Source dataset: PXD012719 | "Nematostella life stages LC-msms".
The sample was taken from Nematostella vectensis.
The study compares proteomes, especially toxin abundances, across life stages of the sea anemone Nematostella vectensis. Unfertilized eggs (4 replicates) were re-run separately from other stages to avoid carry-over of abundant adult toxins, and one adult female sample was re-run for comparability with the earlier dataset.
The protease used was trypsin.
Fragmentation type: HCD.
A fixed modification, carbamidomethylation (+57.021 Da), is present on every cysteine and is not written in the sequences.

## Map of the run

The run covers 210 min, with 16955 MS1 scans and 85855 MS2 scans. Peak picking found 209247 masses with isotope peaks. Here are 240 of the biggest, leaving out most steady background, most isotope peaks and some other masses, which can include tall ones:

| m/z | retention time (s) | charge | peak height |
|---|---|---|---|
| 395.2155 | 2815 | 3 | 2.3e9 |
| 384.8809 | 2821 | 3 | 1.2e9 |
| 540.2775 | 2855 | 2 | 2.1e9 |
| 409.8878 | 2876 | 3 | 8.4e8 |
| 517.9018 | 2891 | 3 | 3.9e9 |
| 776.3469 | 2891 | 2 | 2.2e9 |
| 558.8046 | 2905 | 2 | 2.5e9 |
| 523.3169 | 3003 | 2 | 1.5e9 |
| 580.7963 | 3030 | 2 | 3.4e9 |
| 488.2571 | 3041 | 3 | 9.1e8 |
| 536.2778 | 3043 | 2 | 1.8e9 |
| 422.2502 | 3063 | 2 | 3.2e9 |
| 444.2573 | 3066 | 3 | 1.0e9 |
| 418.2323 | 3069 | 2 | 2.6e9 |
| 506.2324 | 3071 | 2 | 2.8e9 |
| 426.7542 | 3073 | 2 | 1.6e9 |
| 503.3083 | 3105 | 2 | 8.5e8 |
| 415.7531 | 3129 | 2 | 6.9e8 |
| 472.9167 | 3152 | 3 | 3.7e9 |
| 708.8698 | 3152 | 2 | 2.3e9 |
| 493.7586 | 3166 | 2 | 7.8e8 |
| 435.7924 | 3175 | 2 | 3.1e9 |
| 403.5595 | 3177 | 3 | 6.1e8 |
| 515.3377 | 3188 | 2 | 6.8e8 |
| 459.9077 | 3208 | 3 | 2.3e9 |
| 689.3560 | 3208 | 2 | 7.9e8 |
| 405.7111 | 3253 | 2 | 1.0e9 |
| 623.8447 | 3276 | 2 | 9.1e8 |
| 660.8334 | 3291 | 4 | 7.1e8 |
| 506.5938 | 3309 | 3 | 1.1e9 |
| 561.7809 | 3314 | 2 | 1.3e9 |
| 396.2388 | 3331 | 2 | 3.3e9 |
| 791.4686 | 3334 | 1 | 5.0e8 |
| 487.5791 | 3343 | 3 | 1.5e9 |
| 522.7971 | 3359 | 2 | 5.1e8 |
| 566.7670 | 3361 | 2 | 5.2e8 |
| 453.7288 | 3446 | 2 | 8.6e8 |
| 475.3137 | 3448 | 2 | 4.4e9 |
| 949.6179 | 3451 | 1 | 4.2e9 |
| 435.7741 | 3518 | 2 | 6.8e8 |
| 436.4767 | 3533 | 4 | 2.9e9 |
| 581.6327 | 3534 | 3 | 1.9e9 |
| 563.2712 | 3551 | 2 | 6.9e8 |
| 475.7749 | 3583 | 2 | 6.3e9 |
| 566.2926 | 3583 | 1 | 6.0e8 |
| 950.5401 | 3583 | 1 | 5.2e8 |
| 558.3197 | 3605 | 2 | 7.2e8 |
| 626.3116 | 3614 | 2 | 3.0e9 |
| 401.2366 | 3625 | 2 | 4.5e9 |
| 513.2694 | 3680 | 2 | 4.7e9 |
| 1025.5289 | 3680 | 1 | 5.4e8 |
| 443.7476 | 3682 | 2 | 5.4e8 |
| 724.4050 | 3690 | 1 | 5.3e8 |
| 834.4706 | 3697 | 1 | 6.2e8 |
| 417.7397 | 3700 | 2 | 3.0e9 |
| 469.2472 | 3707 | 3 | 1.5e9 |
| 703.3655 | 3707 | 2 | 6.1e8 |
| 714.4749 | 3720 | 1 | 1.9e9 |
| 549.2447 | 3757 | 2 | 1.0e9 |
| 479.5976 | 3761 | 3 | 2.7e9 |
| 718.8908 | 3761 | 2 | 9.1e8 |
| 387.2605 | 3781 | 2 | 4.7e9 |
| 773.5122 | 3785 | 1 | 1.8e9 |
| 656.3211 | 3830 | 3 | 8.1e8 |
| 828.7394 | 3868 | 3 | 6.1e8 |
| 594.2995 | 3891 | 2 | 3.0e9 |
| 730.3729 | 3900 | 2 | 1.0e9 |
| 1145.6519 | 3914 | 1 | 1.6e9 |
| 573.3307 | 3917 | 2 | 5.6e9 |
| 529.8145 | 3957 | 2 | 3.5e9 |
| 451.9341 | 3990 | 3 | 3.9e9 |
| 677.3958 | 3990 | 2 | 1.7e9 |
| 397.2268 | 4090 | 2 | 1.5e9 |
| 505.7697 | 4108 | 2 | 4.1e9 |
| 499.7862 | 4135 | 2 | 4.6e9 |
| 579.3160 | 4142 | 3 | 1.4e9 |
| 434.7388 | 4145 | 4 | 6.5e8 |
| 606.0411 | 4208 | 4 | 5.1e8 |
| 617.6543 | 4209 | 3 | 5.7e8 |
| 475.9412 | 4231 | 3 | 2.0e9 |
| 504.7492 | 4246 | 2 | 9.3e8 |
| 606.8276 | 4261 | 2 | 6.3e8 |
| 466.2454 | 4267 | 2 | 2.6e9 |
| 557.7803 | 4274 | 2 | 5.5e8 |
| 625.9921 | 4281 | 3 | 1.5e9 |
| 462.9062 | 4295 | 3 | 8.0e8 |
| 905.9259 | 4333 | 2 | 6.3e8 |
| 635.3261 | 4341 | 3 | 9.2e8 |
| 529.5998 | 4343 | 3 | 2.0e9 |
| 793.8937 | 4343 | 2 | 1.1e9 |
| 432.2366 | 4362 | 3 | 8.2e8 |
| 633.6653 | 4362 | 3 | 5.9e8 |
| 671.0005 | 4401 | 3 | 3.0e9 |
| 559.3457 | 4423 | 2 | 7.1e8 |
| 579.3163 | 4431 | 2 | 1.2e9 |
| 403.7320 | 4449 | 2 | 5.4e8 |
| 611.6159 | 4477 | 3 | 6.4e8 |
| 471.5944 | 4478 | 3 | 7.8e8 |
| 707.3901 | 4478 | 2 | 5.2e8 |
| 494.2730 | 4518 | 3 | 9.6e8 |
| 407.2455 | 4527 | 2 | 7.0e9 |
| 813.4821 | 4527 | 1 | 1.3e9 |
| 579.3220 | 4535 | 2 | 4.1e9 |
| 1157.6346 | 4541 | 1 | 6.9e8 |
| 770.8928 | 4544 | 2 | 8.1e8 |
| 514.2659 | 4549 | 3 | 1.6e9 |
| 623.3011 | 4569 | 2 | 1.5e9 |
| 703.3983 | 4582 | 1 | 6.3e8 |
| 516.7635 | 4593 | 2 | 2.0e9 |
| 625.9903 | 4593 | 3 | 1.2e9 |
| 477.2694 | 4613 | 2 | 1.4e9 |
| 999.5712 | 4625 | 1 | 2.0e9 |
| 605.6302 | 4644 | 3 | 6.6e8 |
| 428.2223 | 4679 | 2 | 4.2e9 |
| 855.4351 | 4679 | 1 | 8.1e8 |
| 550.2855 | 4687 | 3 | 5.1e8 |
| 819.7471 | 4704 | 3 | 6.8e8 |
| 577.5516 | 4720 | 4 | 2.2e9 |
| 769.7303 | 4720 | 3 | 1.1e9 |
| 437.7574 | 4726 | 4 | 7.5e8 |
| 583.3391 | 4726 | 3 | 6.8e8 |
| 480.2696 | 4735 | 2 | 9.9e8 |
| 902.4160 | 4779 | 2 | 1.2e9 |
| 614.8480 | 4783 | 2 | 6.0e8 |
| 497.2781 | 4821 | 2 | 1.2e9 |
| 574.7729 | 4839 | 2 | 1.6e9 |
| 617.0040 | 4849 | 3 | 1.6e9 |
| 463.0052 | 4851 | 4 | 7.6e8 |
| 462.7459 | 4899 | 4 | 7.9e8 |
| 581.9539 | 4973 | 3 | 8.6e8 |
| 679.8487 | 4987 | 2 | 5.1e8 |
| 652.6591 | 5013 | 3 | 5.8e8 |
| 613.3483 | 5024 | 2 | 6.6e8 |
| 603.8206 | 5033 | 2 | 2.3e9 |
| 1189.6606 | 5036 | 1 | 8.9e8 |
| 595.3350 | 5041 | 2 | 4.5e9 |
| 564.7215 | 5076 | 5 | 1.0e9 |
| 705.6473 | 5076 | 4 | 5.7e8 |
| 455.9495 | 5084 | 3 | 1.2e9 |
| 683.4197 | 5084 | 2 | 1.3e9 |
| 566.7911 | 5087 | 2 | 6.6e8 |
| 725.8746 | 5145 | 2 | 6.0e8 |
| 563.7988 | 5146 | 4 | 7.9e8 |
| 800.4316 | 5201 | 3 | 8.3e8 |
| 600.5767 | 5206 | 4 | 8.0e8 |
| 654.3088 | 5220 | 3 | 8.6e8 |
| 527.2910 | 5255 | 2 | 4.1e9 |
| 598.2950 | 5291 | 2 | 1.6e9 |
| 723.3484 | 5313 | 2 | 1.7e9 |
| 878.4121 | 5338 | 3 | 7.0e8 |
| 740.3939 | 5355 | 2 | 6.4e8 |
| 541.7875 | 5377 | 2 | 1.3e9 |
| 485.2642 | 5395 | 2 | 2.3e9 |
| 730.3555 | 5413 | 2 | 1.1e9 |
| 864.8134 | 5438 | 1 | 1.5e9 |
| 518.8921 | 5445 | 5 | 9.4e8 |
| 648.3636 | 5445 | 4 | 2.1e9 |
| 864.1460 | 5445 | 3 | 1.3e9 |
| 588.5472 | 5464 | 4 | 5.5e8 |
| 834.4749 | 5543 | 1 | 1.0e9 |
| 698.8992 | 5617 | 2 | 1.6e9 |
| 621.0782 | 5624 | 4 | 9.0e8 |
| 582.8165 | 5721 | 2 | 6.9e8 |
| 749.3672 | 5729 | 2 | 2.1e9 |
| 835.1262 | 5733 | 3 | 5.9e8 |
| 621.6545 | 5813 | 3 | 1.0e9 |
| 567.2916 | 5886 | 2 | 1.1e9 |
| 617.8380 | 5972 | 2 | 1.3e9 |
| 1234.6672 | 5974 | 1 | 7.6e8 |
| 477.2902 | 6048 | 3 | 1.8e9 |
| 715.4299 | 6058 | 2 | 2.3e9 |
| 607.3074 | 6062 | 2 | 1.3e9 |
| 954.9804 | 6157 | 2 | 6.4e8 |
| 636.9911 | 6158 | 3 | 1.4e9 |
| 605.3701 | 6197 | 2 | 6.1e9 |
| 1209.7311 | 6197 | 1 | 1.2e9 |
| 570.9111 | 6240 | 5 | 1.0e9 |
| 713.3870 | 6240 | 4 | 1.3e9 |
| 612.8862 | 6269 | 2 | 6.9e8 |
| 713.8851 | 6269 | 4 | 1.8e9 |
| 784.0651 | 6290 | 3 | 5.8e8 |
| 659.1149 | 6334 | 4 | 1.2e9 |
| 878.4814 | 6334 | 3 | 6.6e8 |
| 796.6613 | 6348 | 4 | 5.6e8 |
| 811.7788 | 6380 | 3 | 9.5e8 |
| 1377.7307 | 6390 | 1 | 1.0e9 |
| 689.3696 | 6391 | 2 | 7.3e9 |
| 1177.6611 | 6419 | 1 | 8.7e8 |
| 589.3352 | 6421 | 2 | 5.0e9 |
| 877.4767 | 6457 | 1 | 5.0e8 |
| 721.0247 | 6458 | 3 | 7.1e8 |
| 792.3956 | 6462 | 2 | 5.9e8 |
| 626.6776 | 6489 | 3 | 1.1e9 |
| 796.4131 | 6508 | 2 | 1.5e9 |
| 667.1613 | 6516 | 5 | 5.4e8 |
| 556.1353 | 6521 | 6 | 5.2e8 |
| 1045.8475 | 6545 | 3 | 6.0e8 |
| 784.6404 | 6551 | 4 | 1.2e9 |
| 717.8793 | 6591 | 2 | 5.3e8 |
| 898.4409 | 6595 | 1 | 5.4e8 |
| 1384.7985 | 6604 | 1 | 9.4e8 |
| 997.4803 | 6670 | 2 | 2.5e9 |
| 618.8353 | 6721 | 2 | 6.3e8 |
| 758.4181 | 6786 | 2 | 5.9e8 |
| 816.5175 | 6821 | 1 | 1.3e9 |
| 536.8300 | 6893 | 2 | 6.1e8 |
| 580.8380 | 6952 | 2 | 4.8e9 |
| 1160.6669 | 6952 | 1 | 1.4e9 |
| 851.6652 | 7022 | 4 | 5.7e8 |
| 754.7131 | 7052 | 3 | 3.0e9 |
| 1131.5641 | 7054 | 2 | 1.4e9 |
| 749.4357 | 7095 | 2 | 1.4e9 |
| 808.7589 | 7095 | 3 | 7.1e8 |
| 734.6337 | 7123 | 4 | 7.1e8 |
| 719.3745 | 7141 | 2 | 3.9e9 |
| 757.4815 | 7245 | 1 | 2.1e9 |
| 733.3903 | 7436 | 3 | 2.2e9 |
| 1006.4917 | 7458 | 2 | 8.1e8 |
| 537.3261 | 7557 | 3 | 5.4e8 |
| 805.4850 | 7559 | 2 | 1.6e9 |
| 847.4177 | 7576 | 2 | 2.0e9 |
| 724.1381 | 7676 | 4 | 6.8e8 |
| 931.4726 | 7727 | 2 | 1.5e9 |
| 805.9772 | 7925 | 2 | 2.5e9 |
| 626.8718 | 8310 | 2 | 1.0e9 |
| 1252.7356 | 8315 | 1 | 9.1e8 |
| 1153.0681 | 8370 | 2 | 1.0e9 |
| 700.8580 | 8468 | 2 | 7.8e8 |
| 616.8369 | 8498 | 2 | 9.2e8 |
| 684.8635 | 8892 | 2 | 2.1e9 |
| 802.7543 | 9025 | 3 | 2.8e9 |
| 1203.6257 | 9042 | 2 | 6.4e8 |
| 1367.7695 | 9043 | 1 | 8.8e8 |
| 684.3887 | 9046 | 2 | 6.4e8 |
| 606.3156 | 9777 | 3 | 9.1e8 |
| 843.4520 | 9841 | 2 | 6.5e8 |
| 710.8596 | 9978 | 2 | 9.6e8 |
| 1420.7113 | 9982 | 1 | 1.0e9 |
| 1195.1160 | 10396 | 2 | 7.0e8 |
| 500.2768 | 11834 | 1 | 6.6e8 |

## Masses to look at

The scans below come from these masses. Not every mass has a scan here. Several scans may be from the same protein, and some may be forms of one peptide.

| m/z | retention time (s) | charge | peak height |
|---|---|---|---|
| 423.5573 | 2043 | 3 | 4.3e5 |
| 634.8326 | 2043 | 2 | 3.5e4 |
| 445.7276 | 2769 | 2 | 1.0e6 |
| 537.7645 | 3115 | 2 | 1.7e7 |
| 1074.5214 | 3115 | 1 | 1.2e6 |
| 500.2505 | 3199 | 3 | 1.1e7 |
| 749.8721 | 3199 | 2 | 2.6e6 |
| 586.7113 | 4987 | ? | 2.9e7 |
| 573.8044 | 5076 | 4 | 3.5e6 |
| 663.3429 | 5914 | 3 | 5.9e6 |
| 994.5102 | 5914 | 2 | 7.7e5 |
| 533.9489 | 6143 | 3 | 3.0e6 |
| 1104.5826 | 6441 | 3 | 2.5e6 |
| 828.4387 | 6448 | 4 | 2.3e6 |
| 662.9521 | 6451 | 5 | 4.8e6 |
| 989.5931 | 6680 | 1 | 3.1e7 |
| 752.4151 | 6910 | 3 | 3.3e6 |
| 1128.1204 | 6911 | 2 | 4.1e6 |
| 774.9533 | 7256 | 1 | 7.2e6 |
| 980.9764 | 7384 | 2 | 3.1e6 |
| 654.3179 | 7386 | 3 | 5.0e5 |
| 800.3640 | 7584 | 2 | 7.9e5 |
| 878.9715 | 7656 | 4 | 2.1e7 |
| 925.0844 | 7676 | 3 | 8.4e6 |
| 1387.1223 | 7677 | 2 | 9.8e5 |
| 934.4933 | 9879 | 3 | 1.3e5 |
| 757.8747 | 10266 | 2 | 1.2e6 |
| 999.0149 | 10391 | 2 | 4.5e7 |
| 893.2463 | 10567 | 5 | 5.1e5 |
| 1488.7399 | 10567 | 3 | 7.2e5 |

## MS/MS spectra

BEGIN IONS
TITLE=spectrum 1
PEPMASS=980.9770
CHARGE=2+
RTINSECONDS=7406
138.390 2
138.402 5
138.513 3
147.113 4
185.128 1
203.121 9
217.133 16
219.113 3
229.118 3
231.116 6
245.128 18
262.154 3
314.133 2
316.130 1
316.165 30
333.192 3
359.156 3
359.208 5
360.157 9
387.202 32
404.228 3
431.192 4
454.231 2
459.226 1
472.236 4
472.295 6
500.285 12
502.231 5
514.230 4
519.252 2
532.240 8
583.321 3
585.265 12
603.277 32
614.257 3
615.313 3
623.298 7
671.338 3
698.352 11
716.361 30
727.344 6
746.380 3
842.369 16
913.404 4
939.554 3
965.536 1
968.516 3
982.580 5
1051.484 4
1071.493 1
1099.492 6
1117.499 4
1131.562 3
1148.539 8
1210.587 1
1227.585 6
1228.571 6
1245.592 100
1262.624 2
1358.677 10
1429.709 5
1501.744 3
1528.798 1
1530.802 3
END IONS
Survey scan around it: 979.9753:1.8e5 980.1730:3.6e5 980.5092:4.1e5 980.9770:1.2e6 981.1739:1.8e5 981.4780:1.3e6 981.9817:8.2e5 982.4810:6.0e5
Peak annotations: 147.113 is y1 | 185.128 is internal-AL | 217.133 is internal-PF-CO | 219.113 is internal-FA | 229.118 is internal-LD | 245.128 is internal-PF | 314.133 is b3 | 316.165 is y2-NH3 | 333.192 is y2 | 360.157 is internal-DPF | 387.202 is y3-NH3 | 404.228 is y3 | 431.192 is internal-DPFA | 500.285 is internal-PFAAL | 502.231 is y4-NH3 | 514.230 is b5-H2O | 519.252 is y4 | 532.240 is b5 | 585.265 is b6-H2O | 603.277 is b6 | 614.257 is internal-PPSSMN | 615.313 is y5-NH3 | 623.298 is y11 2+ | 698.352 is b7-H2O | 716.361 is b7 | 746.380 is y6 | 1051.484 is y9 | 1148.539 is y10 | 1227.585 is y11-H2O | 1228.571 is y11-NH3 | 1245.592 is y11 | 1358.677 is y12 | 1429.709 is y13
Putative IDs: {"TDPFAALPPSSMNLDAWK": "99%"}
Protein: Elongation factor 1-gamma (NEMVEDRAFT_v1g178546, A7RIW1)

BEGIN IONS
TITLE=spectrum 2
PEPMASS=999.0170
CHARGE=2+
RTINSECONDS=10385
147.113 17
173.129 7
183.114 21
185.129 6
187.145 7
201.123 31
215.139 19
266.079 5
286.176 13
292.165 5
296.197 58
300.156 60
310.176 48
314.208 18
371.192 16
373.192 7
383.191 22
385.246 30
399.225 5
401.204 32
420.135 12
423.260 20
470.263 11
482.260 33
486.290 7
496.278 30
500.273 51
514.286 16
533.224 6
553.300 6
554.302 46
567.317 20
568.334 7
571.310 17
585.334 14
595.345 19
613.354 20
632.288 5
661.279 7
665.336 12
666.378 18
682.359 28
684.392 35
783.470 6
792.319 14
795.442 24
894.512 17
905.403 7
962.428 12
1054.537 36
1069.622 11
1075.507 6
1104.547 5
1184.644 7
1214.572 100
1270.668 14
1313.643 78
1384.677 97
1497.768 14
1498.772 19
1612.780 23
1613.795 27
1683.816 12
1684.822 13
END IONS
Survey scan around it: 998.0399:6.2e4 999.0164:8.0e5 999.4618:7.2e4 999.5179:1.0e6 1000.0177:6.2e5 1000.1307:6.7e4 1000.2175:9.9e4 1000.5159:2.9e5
Peak annotations: 147.113 is y1 | 173.129 is a2 | 183.114 is b2-H2O | 185.129 is internal-LA | 187.145 is internal-TL-CO | 201.123 is b2 | 215.139 is internal-TL | 286.176 is internal-TLA | 292.165 is y2-H2O | 296.197 is b3-H2O | 300.156 is internal-LAD | 310.176 is y2 | 314.208 is b3 | 371.192 is internal-ADIA | 373.192 is internal-CVL | 385.246 is b4 | 399.225 is internal-DIAV | 401.204 is internal-TLAD | 420.135 is internal-VCC | 423.260 is y3 | 482.260 is b5-H2O | 500.273 is b5 | 533.224 is internal-CCVL | 554.302 is y4 | 595.345 is b6-H2O | 613.354 is b6 | 665.336 is y5-NH3 | 666.378 is b7-H2O | 682.359 is y5 | 684.392 is b7 | 795.442 is y6 | 894.512 is y7 | 1054.537 is y8 | 1214.572 is y9 | 1313.643 is y10 | 1384.677 is y11 | 1497.768 is y12 | 1498.772 is y12 M+1 | 1612.780 is y13 | 1613.795 is y13 M+1 | 1683.816 is y14 | 1684.822 is y14 M+1
Putative IDs: {"VTLADIAVCCVLQMLYK": "99%"}
Protein: Elongation factor 1-gamma (NEMVEDRAFT_v1g178546, A7RIW1)

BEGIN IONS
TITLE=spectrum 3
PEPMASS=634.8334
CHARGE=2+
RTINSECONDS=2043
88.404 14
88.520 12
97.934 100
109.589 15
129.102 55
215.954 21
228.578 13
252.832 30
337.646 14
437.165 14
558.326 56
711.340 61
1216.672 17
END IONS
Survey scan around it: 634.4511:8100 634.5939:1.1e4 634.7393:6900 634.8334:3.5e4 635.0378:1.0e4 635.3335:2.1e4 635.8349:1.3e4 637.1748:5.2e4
Peak annotations: 129.102 is y1-H2O | 558.326 is y5 | 711.340 is b6
Putative IDs: {"RLNPDDPADKK": "60%", "something unlisted": "40%"}
Protein: Elongation factor 1-gamma (NEMVEDRAFT_v1g178546, A7RIW1), if the peptide is right

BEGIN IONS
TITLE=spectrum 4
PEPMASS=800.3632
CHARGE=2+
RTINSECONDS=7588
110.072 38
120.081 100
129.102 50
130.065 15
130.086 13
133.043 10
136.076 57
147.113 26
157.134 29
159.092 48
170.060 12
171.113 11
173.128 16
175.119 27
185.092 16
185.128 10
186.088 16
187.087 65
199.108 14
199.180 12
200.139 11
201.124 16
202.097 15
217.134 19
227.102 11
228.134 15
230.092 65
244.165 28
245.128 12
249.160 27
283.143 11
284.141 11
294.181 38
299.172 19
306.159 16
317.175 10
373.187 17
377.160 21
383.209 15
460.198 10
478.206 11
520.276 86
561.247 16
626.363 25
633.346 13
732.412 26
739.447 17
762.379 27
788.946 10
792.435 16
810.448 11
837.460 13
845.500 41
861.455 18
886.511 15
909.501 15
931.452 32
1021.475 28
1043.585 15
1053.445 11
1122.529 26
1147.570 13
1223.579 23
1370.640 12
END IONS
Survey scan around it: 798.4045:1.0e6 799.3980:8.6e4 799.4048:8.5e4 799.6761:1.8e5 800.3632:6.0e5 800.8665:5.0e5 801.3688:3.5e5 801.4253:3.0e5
Peak annotations: 120.081 is imm. F | 129.102 is y1-H2O | 130.086 is y1-NH3 | 133.043 is imm. C(cam) | 147.113 is y1 | 159.092 is imm. W | 202.097 is a1 | 230.092 is b1 | 294.181 is y2 | 377.160 is b2 | 460.198 is b3-H2O | 478.206 is b3 | 520.276 is y4 | 561.247 is b4-H2O | 762.379 is y6 | 861.455 is y7 | 1021.475 is y8 | 1122.529 is y9 | 1223.579 is y10 | 1370.640 is y11
Putative IDs: {"(+43.01)-WFTTCVNQPEFK": "90%"}
Protein: Elongation factor 1-gamma (NEMVEDRAFT_v1g178546, A7RIW1)

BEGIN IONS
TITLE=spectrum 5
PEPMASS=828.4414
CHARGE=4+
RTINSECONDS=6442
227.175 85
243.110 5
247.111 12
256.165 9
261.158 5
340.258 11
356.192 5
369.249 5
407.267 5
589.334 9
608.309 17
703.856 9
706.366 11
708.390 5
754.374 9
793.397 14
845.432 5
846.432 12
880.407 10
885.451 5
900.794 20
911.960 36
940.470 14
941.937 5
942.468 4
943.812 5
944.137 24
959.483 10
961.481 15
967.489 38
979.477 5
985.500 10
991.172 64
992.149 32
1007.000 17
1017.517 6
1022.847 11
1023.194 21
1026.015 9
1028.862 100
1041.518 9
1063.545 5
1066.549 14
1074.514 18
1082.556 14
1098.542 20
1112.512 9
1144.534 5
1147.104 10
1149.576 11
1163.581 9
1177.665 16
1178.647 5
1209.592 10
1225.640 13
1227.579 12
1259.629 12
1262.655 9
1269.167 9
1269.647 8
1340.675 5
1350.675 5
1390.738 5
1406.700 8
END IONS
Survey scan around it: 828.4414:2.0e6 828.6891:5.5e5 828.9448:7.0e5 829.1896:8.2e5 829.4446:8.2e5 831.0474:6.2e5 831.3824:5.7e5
Peak annotations: 227.175 is b2 | 256.165 is internal-IAA | 261.158 is internal-FL | 340.258 is b3 | 369.249 is internal-LIAA | 407.267 is y3 | 589.334 is y5-H2O | 608.309 is y16 3+ | 703.856 is y12 2+ | 708.390 is y6 | 754.374 is y13 2+ | 846.432 is y23 3+ | 900.794 is y24 3+ | 911.960 is y16 2+ | 942.468 is y8-NH3 | 943.812 is y25 3+ | 959.483 is y8 | 961.481 is y17 2+ | 967.489 is y26 3+ | 991.172 is y27 3+ | 1017.517 is y18-NH3 2+ | 1026.015 is y18 2+ | 1028.862 is y28 3+ | 1066.549 is y29 3+ | 1074.514 is y9 | 1082.556 is y19 2+ | 1225.640 is y22 2+ | 1259.629 is y11 | 1269.167 is y23 2+ | 1350.675 is y24 2+ | 1406.700 is y12
Putative IDs: {"ILIAAEYSGTKIEVPAFTFGKDNHTAEFLK": "99%"}
Protein: Elongation factor 1-gamma (NEMVEDRAFT_v1g178546, A7RIW1)

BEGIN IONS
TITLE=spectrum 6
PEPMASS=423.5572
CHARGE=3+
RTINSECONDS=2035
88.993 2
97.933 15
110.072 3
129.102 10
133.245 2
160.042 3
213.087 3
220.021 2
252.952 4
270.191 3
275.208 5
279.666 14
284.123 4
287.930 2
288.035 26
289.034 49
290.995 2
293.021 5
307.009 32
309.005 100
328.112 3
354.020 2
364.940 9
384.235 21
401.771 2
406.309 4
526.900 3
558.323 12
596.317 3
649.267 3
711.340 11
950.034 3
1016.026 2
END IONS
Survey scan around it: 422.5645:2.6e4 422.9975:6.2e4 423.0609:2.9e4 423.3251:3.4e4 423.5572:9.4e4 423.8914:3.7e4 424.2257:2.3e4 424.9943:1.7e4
Peak annotations: 129.102 is y1-H2O | 270.191 is b2 | 275.208 is y2 | 279.666 is y5 2+ | 384.235 is b3 | 558.323 is y5 | 596.317 is b5 | 711.340 is b6
Putative IDs: {"RLNPDDPADKK": "99%"}
Protein: Elongation factor 1-gamma (NEMVEDRAFT_v1g178546, A7RIW1)

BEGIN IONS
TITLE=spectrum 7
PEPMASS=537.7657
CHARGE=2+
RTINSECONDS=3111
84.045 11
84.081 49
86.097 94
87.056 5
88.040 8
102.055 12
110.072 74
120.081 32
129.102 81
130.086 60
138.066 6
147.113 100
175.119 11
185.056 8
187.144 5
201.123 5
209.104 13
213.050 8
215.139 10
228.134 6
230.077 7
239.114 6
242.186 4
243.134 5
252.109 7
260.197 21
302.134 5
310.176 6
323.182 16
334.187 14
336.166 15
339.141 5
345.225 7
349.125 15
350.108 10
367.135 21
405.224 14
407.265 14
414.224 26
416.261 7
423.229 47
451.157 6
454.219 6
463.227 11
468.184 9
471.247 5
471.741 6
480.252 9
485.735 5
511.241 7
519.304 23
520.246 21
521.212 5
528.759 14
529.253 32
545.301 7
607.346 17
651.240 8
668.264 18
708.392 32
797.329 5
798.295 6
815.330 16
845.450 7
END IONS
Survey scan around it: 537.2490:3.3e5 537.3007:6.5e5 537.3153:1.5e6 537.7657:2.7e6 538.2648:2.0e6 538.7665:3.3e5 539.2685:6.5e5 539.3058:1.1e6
Peak annotations: 84.045 is imm. E-H2O | 84.081 is imm. K-NH3 | 86.097 is imm. L/I | 87.056 is imm. N | 88.040 is a1 | 102.055 is imm. E | 110.072 is imm. H | 120.081 is imm. F | 129.102 is y1-H2O | 130.086 is y1-NH3 | 147.113 is y1 | 213.050 is b2-NH3 | 230.077 is b2 | 239.114 is internal-HT | 242.186 is y2-H2O | 252.109 is internal-NH | 260.197 is y2 | 302.134 is internal-TAE | 339.141 is a3 | 349.125 is b3-H2O | 350.108 is b3-NH3 | 367.135 is b3 | 407.265 is y3 | 414.224 is y7-H2O 2+ | 423.229 is y7 2+ | 451.157 is b4-NH3 | 468.184 is b4 | 471.247 is y8-H2O 2+ | 471.741 is y8-NH3 2+ | 480.252 is y8 2+ | 521.212 is b5-H2O | 528.759 is prec-H2O 2+ | 529.253 is prec-NH3 2+ | 607.346 is y5 | 651.240 is b6-NH3 | 668.264 is b6 | 708.392 is y6 | 797.329 is b7-H2O | 815.330 is b7 | 845.450 is y7
Putative IDs: {"DNHTAEFLK": "99%"}
Protein: Elongation factor 1-gamma (NEMVEDRAFT_v1g178546, A7RIW1)

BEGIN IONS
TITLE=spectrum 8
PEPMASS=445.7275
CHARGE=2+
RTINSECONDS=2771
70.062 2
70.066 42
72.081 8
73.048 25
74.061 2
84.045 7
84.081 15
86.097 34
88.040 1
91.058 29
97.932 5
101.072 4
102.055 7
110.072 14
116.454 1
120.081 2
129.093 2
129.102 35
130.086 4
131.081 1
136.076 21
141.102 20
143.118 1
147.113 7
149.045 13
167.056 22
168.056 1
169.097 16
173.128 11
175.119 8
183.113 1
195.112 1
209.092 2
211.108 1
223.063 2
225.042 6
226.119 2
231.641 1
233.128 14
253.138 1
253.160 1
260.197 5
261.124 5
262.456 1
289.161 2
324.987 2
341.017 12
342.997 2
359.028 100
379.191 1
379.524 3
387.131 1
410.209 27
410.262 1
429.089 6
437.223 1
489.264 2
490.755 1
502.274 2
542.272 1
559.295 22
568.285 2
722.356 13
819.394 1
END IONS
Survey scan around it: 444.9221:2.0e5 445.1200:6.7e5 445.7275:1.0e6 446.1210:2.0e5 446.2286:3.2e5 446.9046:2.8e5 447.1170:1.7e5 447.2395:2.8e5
Peak annotations: 70.066 is imm. P | 72.081 is imm. V | 136.076 is imm. Y | 141.102 is a2 | 169.097 is b2 | 175.119 is y1 | 289.161 is y2 | 410.209 is y7 2+ | 502.274 is y4 | 542.272 is y5-NH3 | 559.295 is y5 | 722.356 is y6
Putative IDs: {"APYGNVNR": "99%"}
Protein: Elongation factor 1-gamma (NEMVEDRAFT_v1g178546, A7RIW1)

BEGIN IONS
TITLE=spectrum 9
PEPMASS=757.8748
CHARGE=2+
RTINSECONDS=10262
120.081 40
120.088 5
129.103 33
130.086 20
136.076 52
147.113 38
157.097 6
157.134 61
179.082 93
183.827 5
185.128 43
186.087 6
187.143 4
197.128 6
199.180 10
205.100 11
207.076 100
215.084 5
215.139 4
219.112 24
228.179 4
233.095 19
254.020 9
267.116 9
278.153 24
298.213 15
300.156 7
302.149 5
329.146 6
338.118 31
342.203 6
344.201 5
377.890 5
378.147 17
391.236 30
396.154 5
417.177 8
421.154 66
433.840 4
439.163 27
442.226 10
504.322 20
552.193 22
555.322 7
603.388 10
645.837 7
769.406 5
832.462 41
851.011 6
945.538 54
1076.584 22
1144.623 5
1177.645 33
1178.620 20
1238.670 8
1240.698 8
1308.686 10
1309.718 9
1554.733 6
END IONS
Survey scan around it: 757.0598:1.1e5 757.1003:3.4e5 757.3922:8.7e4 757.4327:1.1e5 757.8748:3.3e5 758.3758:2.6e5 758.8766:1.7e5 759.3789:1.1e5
Peak annotations: 129.103 is y1-H2O | 130.086 is y1-NH3 | 136.076 is imm. Y | 147.113 is y1 | 179.082 is a1 | 205.100 is internal-MT-CO | 207.076 is b1 | 215.084 is internal-MT-H2O | 233.095 is internal-MT | 278.153 is y2 | 329.146 is internal-NDV | 338.118 is b2 | 391.236 is y3 | 421.154 is b3-H2O | 439.163 is b3 | 442.226 is internal-LNDV | 504.322 is y4 | 552.193 is b4-H2O | 603.388 is y5 | 645.837 is y11-H2O 2+ | 832.462 is y7 | 945.538 is y8 | 1076.584 is y9 | 1177.645 is y10 | 1308.686 is y11
Putative IDs: {"(+43.01)-YMTMLNDVLLMK": "90%"}
Protein: Elongation factor 1-gamma (NEMVEDRAFT_v1g178546, A7RIW1)

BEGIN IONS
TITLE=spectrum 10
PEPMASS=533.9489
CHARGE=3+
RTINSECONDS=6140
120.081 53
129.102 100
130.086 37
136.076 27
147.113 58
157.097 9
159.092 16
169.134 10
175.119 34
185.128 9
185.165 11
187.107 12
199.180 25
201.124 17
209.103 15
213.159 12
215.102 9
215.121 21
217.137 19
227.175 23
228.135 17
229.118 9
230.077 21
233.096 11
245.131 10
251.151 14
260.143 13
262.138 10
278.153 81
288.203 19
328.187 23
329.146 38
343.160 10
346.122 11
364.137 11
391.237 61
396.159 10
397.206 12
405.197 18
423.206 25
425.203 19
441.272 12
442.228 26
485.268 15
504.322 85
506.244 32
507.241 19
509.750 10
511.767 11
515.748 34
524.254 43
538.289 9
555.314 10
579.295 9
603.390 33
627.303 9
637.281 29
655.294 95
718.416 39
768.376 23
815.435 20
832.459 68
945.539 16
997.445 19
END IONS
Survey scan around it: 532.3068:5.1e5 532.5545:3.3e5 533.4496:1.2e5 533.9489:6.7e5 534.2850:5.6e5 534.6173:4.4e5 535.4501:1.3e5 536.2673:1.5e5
Against scan 9, this peptide measures about 85.09 Da heavier. Recurring here: scan 9's y1, y2, y3, y4, y5, y7 and y8. Shifted by that mass: that scan's b2 to 423.206 (b3 here), b3 to 524.254 (b4 here).
Peak annotations: 129.102 is y1-H2O | 130.086 is y1-NH3 | 136.076 is imm. Y | 147.113 is y1 | 185.165 is internal-VL-CO | 187.107 is internal-DV-CO | 199.180 is internal-LL-CO | 213.159 is internal-VL | 215.102 is internal-DV | 217.137 is internal-ML-CO | 227.175 is internal-LL | 228.135 is internal-LN | 230.077 is internal-ND | 233.096 is internal-MT | 245.131 is internal-ML | 260.143 is y2-H2O | 278.153 is y2 | 328.187 is internal-DVL | 329.146 is internal-NDV | 343.160 is internal-LND | 364.137 is internal-MTM | 391.237 is y3 | 396.159 is internal-YMT | 405.197 is b3-H2O | 423.206 is b3 | 441.272 is internal-DVLL | 442.228 is internal-LNDV | 504.322 is y4 | 506.244 is b4-H2O | 524.254 is b4 | 603.390 is y5 | 627.303 is a5 | 637.281 is b5-H2O | 655.294 is b5 | 718.416 is y6 | 768.376 is b6 | 815.435 is y7-NH3 | 832.459 is y7 | 945.539 is y8 | 997.445 is b8
Putative IDs: {"KYMTMLNDVLLMK": "99%"}
Protein: Elongation factor 1-gamma (NEMVEDRAFT_v1g178546, A7RIW1)

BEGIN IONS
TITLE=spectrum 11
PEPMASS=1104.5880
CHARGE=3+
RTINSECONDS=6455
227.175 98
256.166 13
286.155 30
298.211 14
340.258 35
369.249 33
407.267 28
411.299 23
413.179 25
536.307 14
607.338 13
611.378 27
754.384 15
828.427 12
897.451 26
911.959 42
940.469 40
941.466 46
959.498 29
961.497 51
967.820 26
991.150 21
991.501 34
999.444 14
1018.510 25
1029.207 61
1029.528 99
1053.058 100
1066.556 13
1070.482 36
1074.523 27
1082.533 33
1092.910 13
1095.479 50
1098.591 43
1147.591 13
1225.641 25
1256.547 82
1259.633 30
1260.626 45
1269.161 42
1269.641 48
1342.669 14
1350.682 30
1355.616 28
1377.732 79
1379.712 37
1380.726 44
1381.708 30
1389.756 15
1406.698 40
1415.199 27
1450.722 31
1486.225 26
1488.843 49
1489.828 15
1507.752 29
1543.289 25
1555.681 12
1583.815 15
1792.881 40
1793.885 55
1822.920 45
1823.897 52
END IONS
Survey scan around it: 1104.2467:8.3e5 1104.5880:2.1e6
Peak annotations: 227.175 is b2 | 256.166 is internal-IAA | 298.211 is internal-LIA | 340.258 is b3 | 369.249 is internal-LIAA | 407.267 is y3 | 411.299 is b4 | 536.307 is y4 | 607.338 is y5 | 611.378 is b6 | 754.384 is y13 2+ | 828.427 is y7-NH3 | 911.959 is y16 2+ | 941.466 is y8-H2O | 959.498 is y8 | 961.497 is y17 2+ | 1066.556 is y29 3+ | 1074.523 is y9 | 1098.591 is prec-NH3 3+ | 1225.641 is y22 2+ | 1259.633 is y11 | 1260.626 is y23-NH3 2+ | 1269.161 is y23 2+ | 1350.682 is y24 2+ | 1379.712 is b26-NH3 2+ | 1389.756 is b13 | 1406.698 is y12 | 1415.199 is y25 2+ | 1450.722 is y26 2+ | 1486.225 is y27 2+ | 1488.843 is b14 | 1507.752 is y13 | 1822.920 is y16
Putative IDs: {"ILIAAEYSGTKIEVPAFTFGKDNHTAEFLK as its M+1 isotope": "99%"}
Protein: Elongation factor 1-gamma (NEMVEDRAFT_v1g178546, A7RIW1)

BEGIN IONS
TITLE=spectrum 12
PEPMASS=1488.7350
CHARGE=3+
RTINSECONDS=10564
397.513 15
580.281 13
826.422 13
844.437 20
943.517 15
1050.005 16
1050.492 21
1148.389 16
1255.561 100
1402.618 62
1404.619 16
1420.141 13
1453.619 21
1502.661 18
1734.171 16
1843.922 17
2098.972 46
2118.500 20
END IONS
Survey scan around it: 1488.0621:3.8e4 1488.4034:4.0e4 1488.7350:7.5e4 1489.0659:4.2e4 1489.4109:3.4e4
Peak annotations: 826.422 is b9-H2O | 844.437 is b9 | 943.517 is b10 | 1050.005 is y18 2+ | 1255.561 is y10 | 1402.618 is y11 | 2098.972 is y18
Putative IDs: {"GTTAELSALVVQYVNFADQELLPAAATWVFPTYGMMQYHK as its M+3 isotope": "35%", "GTTAELSALVVQYVN(+0.98)FADQELLPAAATWVFPTYGMMQYHK as its M+2 isotope": "15%", "something unlisted": "50%"}
The 1 Da shift has two readings: isotope or deamidation.
Protein: Elongation factor 1-gamma (NEMVEDRAFT_v1g178546, A7RIW1), if the peptide is right

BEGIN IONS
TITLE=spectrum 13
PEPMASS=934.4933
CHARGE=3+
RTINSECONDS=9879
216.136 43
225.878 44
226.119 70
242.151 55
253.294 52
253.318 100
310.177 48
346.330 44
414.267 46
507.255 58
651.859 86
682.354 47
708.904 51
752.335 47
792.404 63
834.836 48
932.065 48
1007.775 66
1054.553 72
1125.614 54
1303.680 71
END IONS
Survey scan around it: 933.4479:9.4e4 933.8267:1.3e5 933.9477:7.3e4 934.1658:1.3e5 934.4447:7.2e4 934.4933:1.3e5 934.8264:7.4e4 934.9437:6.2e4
Peak annotations: 310.177 is y2 | 651.859 is b12 2+ | 682.354 is y5 | 1054.553 is y8
Putative IDs: {"TFLVGERVTLADIAVCCVLQMLYK as its M+2 isotope": "45%", "something unlisted": "55%"}
Protein: Elongation factor 1-gamma (NEMVEDRAFT_v1g178546, A7RIW1), if the peptide is right

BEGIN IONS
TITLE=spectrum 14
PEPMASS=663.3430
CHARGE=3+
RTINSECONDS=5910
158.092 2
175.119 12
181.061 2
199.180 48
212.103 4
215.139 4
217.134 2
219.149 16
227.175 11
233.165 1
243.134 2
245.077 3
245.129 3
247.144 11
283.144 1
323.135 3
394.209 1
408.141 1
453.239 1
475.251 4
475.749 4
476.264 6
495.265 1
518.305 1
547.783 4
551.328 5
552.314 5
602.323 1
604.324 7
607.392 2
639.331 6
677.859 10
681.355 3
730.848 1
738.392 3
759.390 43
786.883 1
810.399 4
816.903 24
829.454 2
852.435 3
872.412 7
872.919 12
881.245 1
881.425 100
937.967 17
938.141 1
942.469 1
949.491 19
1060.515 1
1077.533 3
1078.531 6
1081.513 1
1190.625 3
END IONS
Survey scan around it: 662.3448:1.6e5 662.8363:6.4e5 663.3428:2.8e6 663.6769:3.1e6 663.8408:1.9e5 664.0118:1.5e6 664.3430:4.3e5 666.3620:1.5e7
Peak annotations: 158.092 is y1-NH3 | 175.119 is y1 | 199.180 is a2 | 215.139 is internal-LT | 227.175 is b2 | 243.134 is internal-IE | 245.077 is internal-ED | 408.141 is internal-EDY | 547.783 is y8 2+ | 552.314 is y4 | 604.324 is y9 2+ | 677.859 is y10 2+ | 681.355 is y5 | 759.390 is y11 2+ | 810.399 is y6 | 816.903 is y12 2+ | 872.412 is y13-H2O 2+ | 872.919 is y13-NH3 2+ | 881.425 is y13 2+ | 937.967 is y14 2+ | 1077.533 is y8-NH3 | 1190.625 is y9-NH3
Putative IDs: {"LIEDYFIQREELTYR": "99%"}
Protein: Elongation factor 1-gamma (NEMVEDRAFT_v1g178546, A7RIW1)

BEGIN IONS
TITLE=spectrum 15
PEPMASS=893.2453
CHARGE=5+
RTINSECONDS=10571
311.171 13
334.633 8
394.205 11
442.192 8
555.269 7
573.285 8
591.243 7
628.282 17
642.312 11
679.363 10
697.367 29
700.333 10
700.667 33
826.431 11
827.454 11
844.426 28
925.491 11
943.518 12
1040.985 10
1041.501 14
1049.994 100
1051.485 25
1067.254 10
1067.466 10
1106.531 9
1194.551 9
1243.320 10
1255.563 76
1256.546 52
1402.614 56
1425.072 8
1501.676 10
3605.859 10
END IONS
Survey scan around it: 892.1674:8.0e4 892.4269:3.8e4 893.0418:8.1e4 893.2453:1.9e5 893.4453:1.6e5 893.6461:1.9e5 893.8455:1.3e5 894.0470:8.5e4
Peak annotations: 311.171 is internal-PAAA | 442.192 is b5-H2O | 555.269 is b6-H2O | 573.285 is b6 | 628.282 is y10 2+ | 642.312 is b7-H2O | 700.333 is y18 3+ | 700.667 is y18 3+ M+1 | 826.431 is b9-H2O | 844.426 is b9 | 925.491 is b10-H2O | 943.518 is b10 | 1040.985 is y18-H2O 2+ | 1041.501 is y18-NH3 2+ | 1049.994 is y18 2+ | 1106.531 is y19 2+ | 1255.563 is y10 | 1402.614 is y11 | 1501.676 is y12
Putative IDs: {"GTTAELSALVVQYVNFADQELLPAAATWVFPTYGMMQYHK as its M+1 isotope": "55%", "something unlisted": "45%"}
Protein: Elongation factor 1-gamma (NEMVEDRAFT_v1g178546, A7RIW1), if the peptide is right

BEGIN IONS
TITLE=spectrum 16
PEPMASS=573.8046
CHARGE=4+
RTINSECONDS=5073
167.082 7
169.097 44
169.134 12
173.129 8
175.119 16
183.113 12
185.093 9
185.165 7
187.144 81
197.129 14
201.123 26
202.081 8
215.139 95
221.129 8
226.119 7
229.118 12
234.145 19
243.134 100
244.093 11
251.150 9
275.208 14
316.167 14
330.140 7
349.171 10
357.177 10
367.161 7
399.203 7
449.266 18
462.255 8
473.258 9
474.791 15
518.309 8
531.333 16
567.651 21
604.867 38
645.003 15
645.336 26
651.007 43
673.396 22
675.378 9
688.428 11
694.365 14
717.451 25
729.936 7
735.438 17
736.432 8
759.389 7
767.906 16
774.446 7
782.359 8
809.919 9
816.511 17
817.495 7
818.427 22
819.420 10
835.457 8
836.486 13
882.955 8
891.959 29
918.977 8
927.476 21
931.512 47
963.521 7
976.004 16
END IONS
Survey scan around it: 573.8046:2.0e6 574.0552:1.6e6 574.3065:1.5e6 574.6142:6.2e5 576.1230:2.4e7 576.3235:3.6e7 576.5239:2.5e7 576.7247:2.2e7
Peak annotations: 215.139 is a2 | 243.134 is b2 | 275.208 is y2 | 316.167 is internal-PAF | 651.007 is y17 3+ | 694.365 is y12 2+ | 735.438 is y6 | 759.389 is y13-NH3 2+ | 767.906 is y13 2+ | 809.919 is y14-NH3 2+ | 818.427 is y14 2+ | 836.486 is y7 | 882.955 is y15-H2O 2+ | 891.959 is y15 2+ | 927.476 is y16 2+ | 976.004 is y17 2+
Putative IDs: {"IEVPAFTFGKDNHTAEFLKK": "99%"}
Protein: Elongation factor 1-gamma (NEMVEDRAFT_v1g178546, A7RIW1)

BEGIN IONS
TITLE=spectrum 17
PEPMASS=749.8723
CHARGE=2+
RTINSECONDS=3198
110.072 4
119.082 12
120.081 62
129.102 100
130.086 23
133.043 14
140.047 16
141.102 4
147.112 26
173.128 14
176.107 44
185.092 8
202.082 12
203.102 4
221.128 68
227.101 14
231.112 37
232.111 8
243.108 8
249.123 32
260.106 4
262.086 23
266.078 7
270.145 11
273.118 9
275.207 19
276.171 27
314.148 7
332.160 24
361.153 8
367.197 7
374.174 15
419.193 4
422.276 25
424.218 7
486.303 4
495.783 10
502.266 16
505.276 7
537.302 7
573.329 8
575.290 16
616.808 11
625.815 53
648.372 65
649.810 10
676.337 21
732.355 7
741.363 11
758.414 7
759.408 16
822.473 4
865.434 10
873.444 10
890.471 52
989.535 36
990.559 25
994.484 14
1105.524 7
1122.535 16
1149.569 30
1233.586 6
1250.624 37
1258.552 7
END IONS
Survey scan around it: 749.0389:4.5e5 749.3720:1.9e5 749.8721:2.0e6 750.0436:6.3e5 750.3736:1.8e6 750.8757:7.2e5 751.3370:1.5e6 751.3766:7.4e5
Peak annotations: 120.081 is imm. F | 129.102 is y1-H2O | 130.086 is y1-NH3 | 133.043 is imm. C(cam) | 147.112 is y1 | 185.092 is internal-TT-H2O | 203.102 is internal-TT | 221.128 is a2 | 227.101 is internal-PE | 231.112 is b2-H2O | 232.111 is internal-CV-CO | 243.108 is internal-NQ | 249.123 is b2 | 260.106 is internal-CV | 262.086 is internal-TC | 275.207 is y2 | 276.171 is internal-FK | 332.160 is b3-H2O | 361.153 is internal-TCV | 422.276 is y3 | 502.266 is internal-PEFK | 575.290 is y9 2+ | 616.808 is y10-H2O 2+ | 625.815 is y10 2+ | 648.372 is y5 | 676.337 is y11 2+ | 741.363 is prec-NH3 2+ | 758.414 is y6-H2O | 759.408 is y6-NH3 | 873.444 is y7-NH3 | 890.471 is y7 | 989.535 is y8 | 1149.569 is y9 | 1233.586 is y10-NH3 | 1250.624 is y10
Putative IDs: {"FTTCVNQPEFKK": "99%"}
Protein: Elongation factor 1-gamma (NEMVEDRAFT_v1g178546, A7RIW1)

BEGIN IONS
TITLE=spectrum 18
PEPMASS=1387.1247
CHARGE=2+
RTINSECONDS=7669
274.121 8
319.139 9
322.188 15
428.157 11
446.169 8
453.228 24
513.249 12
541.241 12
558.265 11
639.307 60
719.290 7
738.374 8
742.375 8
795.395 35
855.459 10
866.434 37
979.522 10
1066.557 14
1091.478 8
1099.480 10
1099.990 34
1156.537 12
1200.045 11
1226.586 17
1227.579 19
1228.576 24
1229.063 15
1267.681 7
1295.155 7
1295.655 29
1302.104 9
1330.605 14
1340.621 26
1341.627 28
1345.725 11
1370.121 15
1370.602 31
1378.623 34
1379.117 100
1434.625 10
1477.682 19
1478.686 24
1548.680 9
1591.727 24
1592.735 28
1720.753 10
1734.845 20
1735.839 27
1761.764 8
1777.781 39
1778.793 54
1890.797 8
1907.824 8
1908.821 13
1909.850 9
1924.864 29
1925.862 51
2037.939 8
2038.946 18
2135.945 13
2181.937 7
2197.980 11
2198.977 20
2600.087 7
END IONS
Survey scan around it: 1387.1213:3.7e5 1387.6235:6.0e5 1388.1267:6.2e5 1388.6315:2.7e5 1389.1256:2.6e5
Peak annotations: 319.139 is b3 | 322.188 is y2 | 446.169 is b5-NH3 | 453.228 is y3 | 558.265 is b6-H2O | 639.307 is y4 | 719.290 is b7-NH3 | 738.374 is y5 | 795.395 is y6 | 866.434 is y7 | 979.522 is y8 | 1066.557 is y9 | 1099.480 is y18 2+ | 1226.586 is y10 | 1227.579 is y10 M+1 | 1228.576 is y10 M+2 | 1340.621 is y11 | 1341.627 is y11 M+1 | 1378.623 is prec-NH3 2+ | 1379.117 is prec-NH3 2+ M+1 | 1477.682 is y12 | 1478.686 is y12 M+1 | 1591.727 is y13 | 1592.735 is y13 M+1 | 1720.753 is y14 | 1777.781 is y15 | 1778.793 is y15 M+1 | 1890.797 is b17-NH3 | 1907.824 is b17 | 1908.821 is b17 M+1 | 1924.864 is y16 | 1925.862 is y16 M+1 | 2037.939 is y17 | 2038.946 is y17 M+1 | 2197.980 is y18 | 2198.977 is y18 M+1
Putative IDs: {"NGFGSICIFGENHNCSIAGVWMFR": "99%"}
Protein: Elongation factor 1-gamma (NEMVEDRAFT_v1g178546, A7RIW1)

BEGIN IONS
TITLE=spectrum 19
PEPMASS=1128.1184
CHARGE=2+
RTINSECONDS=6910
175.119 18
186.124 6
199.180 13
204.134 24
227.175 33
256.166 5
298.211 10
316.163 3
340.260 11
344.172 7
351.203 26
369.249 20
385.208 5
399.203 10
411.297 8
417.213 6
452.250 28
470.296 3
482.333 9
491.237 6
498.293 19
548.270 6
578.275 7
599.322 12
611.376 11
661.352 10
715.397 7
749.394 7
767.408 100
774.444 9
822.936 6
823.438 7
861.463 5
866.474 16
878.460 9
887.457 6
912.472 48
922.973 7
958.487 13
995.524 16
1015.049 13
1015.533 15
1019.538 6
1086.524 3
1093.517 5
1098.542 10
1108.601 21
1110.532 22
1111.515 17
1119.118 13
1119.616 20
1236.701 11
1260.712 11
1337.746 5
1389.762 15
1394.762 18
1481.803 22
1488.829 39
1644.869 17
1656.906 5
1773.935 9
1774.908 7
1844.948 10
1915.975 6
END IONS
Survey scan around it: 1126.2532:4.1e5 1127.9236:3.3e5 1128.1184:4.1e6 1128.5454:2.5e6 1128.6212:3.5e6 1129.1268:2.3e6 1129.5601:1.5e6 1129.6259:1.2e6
Relative to scan 5, the neutral mass is about 1055.51 Da lighter. Recurring here: that scan's b2 and b3. Moved by the same mass, divided by the ion's charge: scan 5's y24 2+ to 822.936 (y15 2+ here).
Peak annotations: 186.124 is y2-H2O | 199.180 is a2 | 204.134 is y2 | 227.175 is b2 | 256.166 is internal-IAA | 298.211 is internal-LIA | 316.163 is internal-PAF | 340.260 is b3 | 351.203 is y3 | 369.249 is internal-LIAA | 385.208 is internal-IAAE | 411.297 is b4 | 417.213 is internal-PAFT | 452.250 is y4 | 470.296 is internal-KIEV | 482.333 is b5 | 599.322 is y5 | 611.376 is b6 | 749.394 is y7-H2O | 767.408 is y7 | 774.444 is b7 | 822.936 is y15 2+ | 823.438 is y15 2+ M+1 | 861.463 is b8 | 866.474 is y8 | 878.460 is y16-H2O 2+ | 887.457 is y16 2+ | 922.973 is y17 2+ | 958.487 is y18 2+ | 995.524 is y9 | 1015.049 is y19 2+ | 1019.538 is b10 | 1108.601 is y10 | 1119.118 is prec-H2O 2+ | 1119.616 is prec-NH3 2+ | 1236.701 is y11 | 1260.712 is b12 | 1337.746 is y12 | 1389.762 is b13 | 1394.762 is y13 | 1481.803 is y14 | 1488.829 is b14 | 1644.869 is y15 | 1656.906 is b16 | 1844.948 is y17 | 1915.975 is y18
Putative IDs: {"ILIAAEYSGTKIEVPAFTFGK": "99%"}
Protein: Elongation factor 1-gamma (NEMVEDRAFT_v1g178546, A7RIW1)

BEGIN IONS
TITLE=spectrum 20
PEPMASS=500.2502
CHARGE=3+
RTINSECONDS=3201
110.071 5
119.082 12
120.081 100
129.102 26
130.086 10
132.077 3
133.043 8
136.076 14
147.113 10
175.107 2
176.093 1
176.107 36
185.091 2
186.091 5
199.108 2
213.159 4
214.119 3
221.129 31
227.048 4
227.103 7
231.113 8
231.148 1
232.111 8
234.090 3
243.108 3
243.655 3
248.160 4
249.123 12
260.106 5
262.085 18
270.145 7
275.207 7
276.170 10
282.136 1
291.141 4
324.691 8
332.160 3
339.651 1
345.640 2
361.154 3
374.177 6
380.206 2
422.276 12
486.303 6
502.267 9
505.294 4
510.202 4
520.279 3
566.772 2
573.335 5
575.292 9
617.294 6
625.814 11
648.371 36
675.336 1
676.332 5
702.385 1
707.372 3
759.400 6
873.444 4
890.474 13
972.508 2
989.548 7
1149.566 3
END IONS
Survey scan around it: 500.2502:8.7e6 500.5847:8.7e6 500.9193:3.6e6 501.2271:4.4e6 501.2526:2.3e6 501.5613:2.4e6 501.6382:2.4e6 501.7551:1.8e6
Same neutral mass as scan 17, in a different charge state and at about the same time. Shared peaks include scan 17's y3, y5, y7, y8, y9, y9 2+, y10 2+ and y11 2+.
Peak annotations: 120.081 is imm. F | 129.102 is y1-H2O | 130.086 is y1-NH3 | 133.043 is imm. C(cam) | 147.113 is y1 | 199.108 is internal-PE-CO | 214.119 is internal-VN | 221.129 is a2 | 227.103 is internal-PE | 231.113 is b2-H2O | 232.111 is internal-CV-CO | 234.090 is internal-TC-CO | 243.108 is internal-NQ | 249.123 is b2 | 260.106 is internal-CV | 262.085 is internal-TC | 275.207 is y2 | 276.170 is internal-FK | 324.691 is y5 2+ | 332.160 is b3-H2O | 361.154 is internal-TCV | 380.206 is y6-NH3 2+ | 422.276 is y3 | 502.267 is internal-PEFK | 510.202 is b4 | 566.772 is y9-NH3 2+ | 575.292 is y9 2+ | 617.294 is y10-NH3 2+ | 625.814 is y10 2+ | 648.371 is y5 | 676.332 is y11 2+ | 759.400 is y6-NH3 | 873.444 is y7-NH3 | 890.474 is y7 | 972.508 is y8-NH3 | 989.548 is y8 | 1149.566 is y9
Putative IDs: {"FTTCVNQPEFKK": "99%"}
Protein: Elongation factor 1-gamma (NEMVEDRAFT_v1g178546, A7RIW1)

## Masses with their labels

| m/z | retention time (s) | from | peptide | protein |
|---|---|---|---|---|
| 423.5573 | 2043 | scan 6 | RLNPDDPADKK | Elongation factor 1-gamma (A7RIW1) |
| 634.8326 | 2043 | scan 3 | RLNPDDPADKK (uncertain) | Elongation factor 1-gamma (A7RIW1), if the peptide is right |
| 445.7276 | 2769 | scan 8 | APYGNVNR | Elongation factor 1-gamma (A7RIW1) |
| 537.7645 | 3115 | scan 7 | DNHTAEFLK | Elongation factor 1-gamma (A7RIW1) |
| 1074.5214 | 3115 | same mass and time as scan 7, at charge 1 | DNHTAEFLK | Elongation factor 1-gamma (A7RIW1) |
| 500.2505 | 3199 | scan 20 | FTTCVNQPEFKK | Elongation factor 1-gamma (A7RIW1) |
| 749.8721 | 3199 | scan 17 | FTTCVNQPEFKK | Elongation factor 1-gamma (A7RIW1) |
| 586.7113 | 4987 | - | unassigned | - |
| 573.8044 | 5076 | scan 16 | IEVPAFTFGKDNHTAEFLKK | Elongation factor 1-gamma (A7RIW1) |
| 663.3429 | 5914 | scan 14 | LIEDYFIQREELTYR | Elongation factor 1-gamma (A7RIW1) |
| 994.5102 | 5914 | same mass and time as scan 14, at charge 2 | LIEDYFIQREELTYR | Elongation factor 1-gamma (A7RIW1) |
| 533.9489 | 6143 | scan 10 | KYMTMLNDVLLMK | Elongation factor 1-gamma (A7RIW1) |
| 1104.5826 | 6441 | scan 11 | ILIAAEYSGTKIEVPAFTFGKDNHTAEFLK as its M+1 isotope | Elongation factor 1-gamma (A7RIW1) |
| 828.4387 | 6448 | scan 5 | ILIAAEYSGTKIEVPAFTFGKDNHTAEFLK | Elongation factor 1-gamma (A7RIW1) |
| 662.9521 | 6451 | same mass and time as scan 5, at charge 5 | ILIAAEYSGTKIEVPAFTFGKDNHTAEFLK | Elongation factor 1-gamma (A7RIW1) |
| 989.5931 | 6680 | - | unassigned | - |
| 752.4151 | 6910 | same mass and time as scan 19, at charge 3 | ILIAAEYSGTKIEVPAFTFGK | Elongation factor 1-gamma (A7RIW1) |
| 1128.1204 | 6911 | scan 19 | ILIAAEYSGTKIEVPAFTFGK | Elongation factor 1-gamma (A7RIW1) |
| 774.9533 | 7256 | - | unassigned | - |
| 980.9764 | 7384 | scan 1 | TDPFAALPPSSMNLDAWK | Elongation factor 1-gamma (A7RIW1) |
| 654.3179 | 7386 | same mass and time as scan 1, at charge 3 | TDPFAALPPSSMNLDAWK | Elongation factor 1-gamma (A7RIW1) |
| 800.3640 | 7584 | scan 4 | (+43.01)-WFTTCVNQPEFK | Elongation factor 1-gamma (A7RIW1) |
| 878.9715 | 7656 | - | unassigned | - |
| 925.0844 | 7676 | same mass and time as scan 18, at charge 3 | NGFGSICIFGENHNCSIAGVWMFR | Elongation factor 1-gamma (A7RIW1) |
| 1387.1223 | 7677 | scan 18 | NGFGSICIFGENHNCSIAGVWMFR | Elongation factor 1-gamma (A7RIW1) |
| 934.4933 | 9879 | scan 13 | TFLVGERVTLADIAVCCVLQMLYK as its M+2 isotope (only a guess) | Elongation factor 1-gamma (A7RIW1), if the peptide is right |
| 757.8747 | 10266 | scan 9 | (+43.01)-YMTMLNDVLLMK | Elongation factor 1-gamma (A7RIW1) |
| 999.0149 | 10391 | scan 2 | VTLADIAVCCVLQMLYK | Elongation factor 1-gamma (A7RIW1) |
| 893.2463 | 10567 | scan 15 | GTTAELSALVVQYVNFADQELLPAAATWVFPTYGMMQYHK as its M+1 isotope (uncertain) | Elongation factor 1-gamma (A7RIW1), if the peptide is right |
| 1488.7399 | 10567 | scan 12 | GTTAELSALVVQYVNFADQELLPAAATWVFPTYGMMQYHK as its M+3 isotope (only a guess) | Elongation factor 1-gamma (A7RIW1), if the peptide is right |

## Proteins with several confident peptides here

- Scans 1, 2, 4, 5, 6, 7, 8, 9, 10, 11, 14, 16, 17, 18, 19 and 20: 14 peptides of Elongation factor 1-gamma (NEMVEDRAFT_v1g178546, A7RIW1). These scans cover residues 18-48, 133-145, 153-169, 178-198, 263-280, 343-366 and 389-414 of its 425 residues. Scans 3, 12, 13 and 15 may belong here too.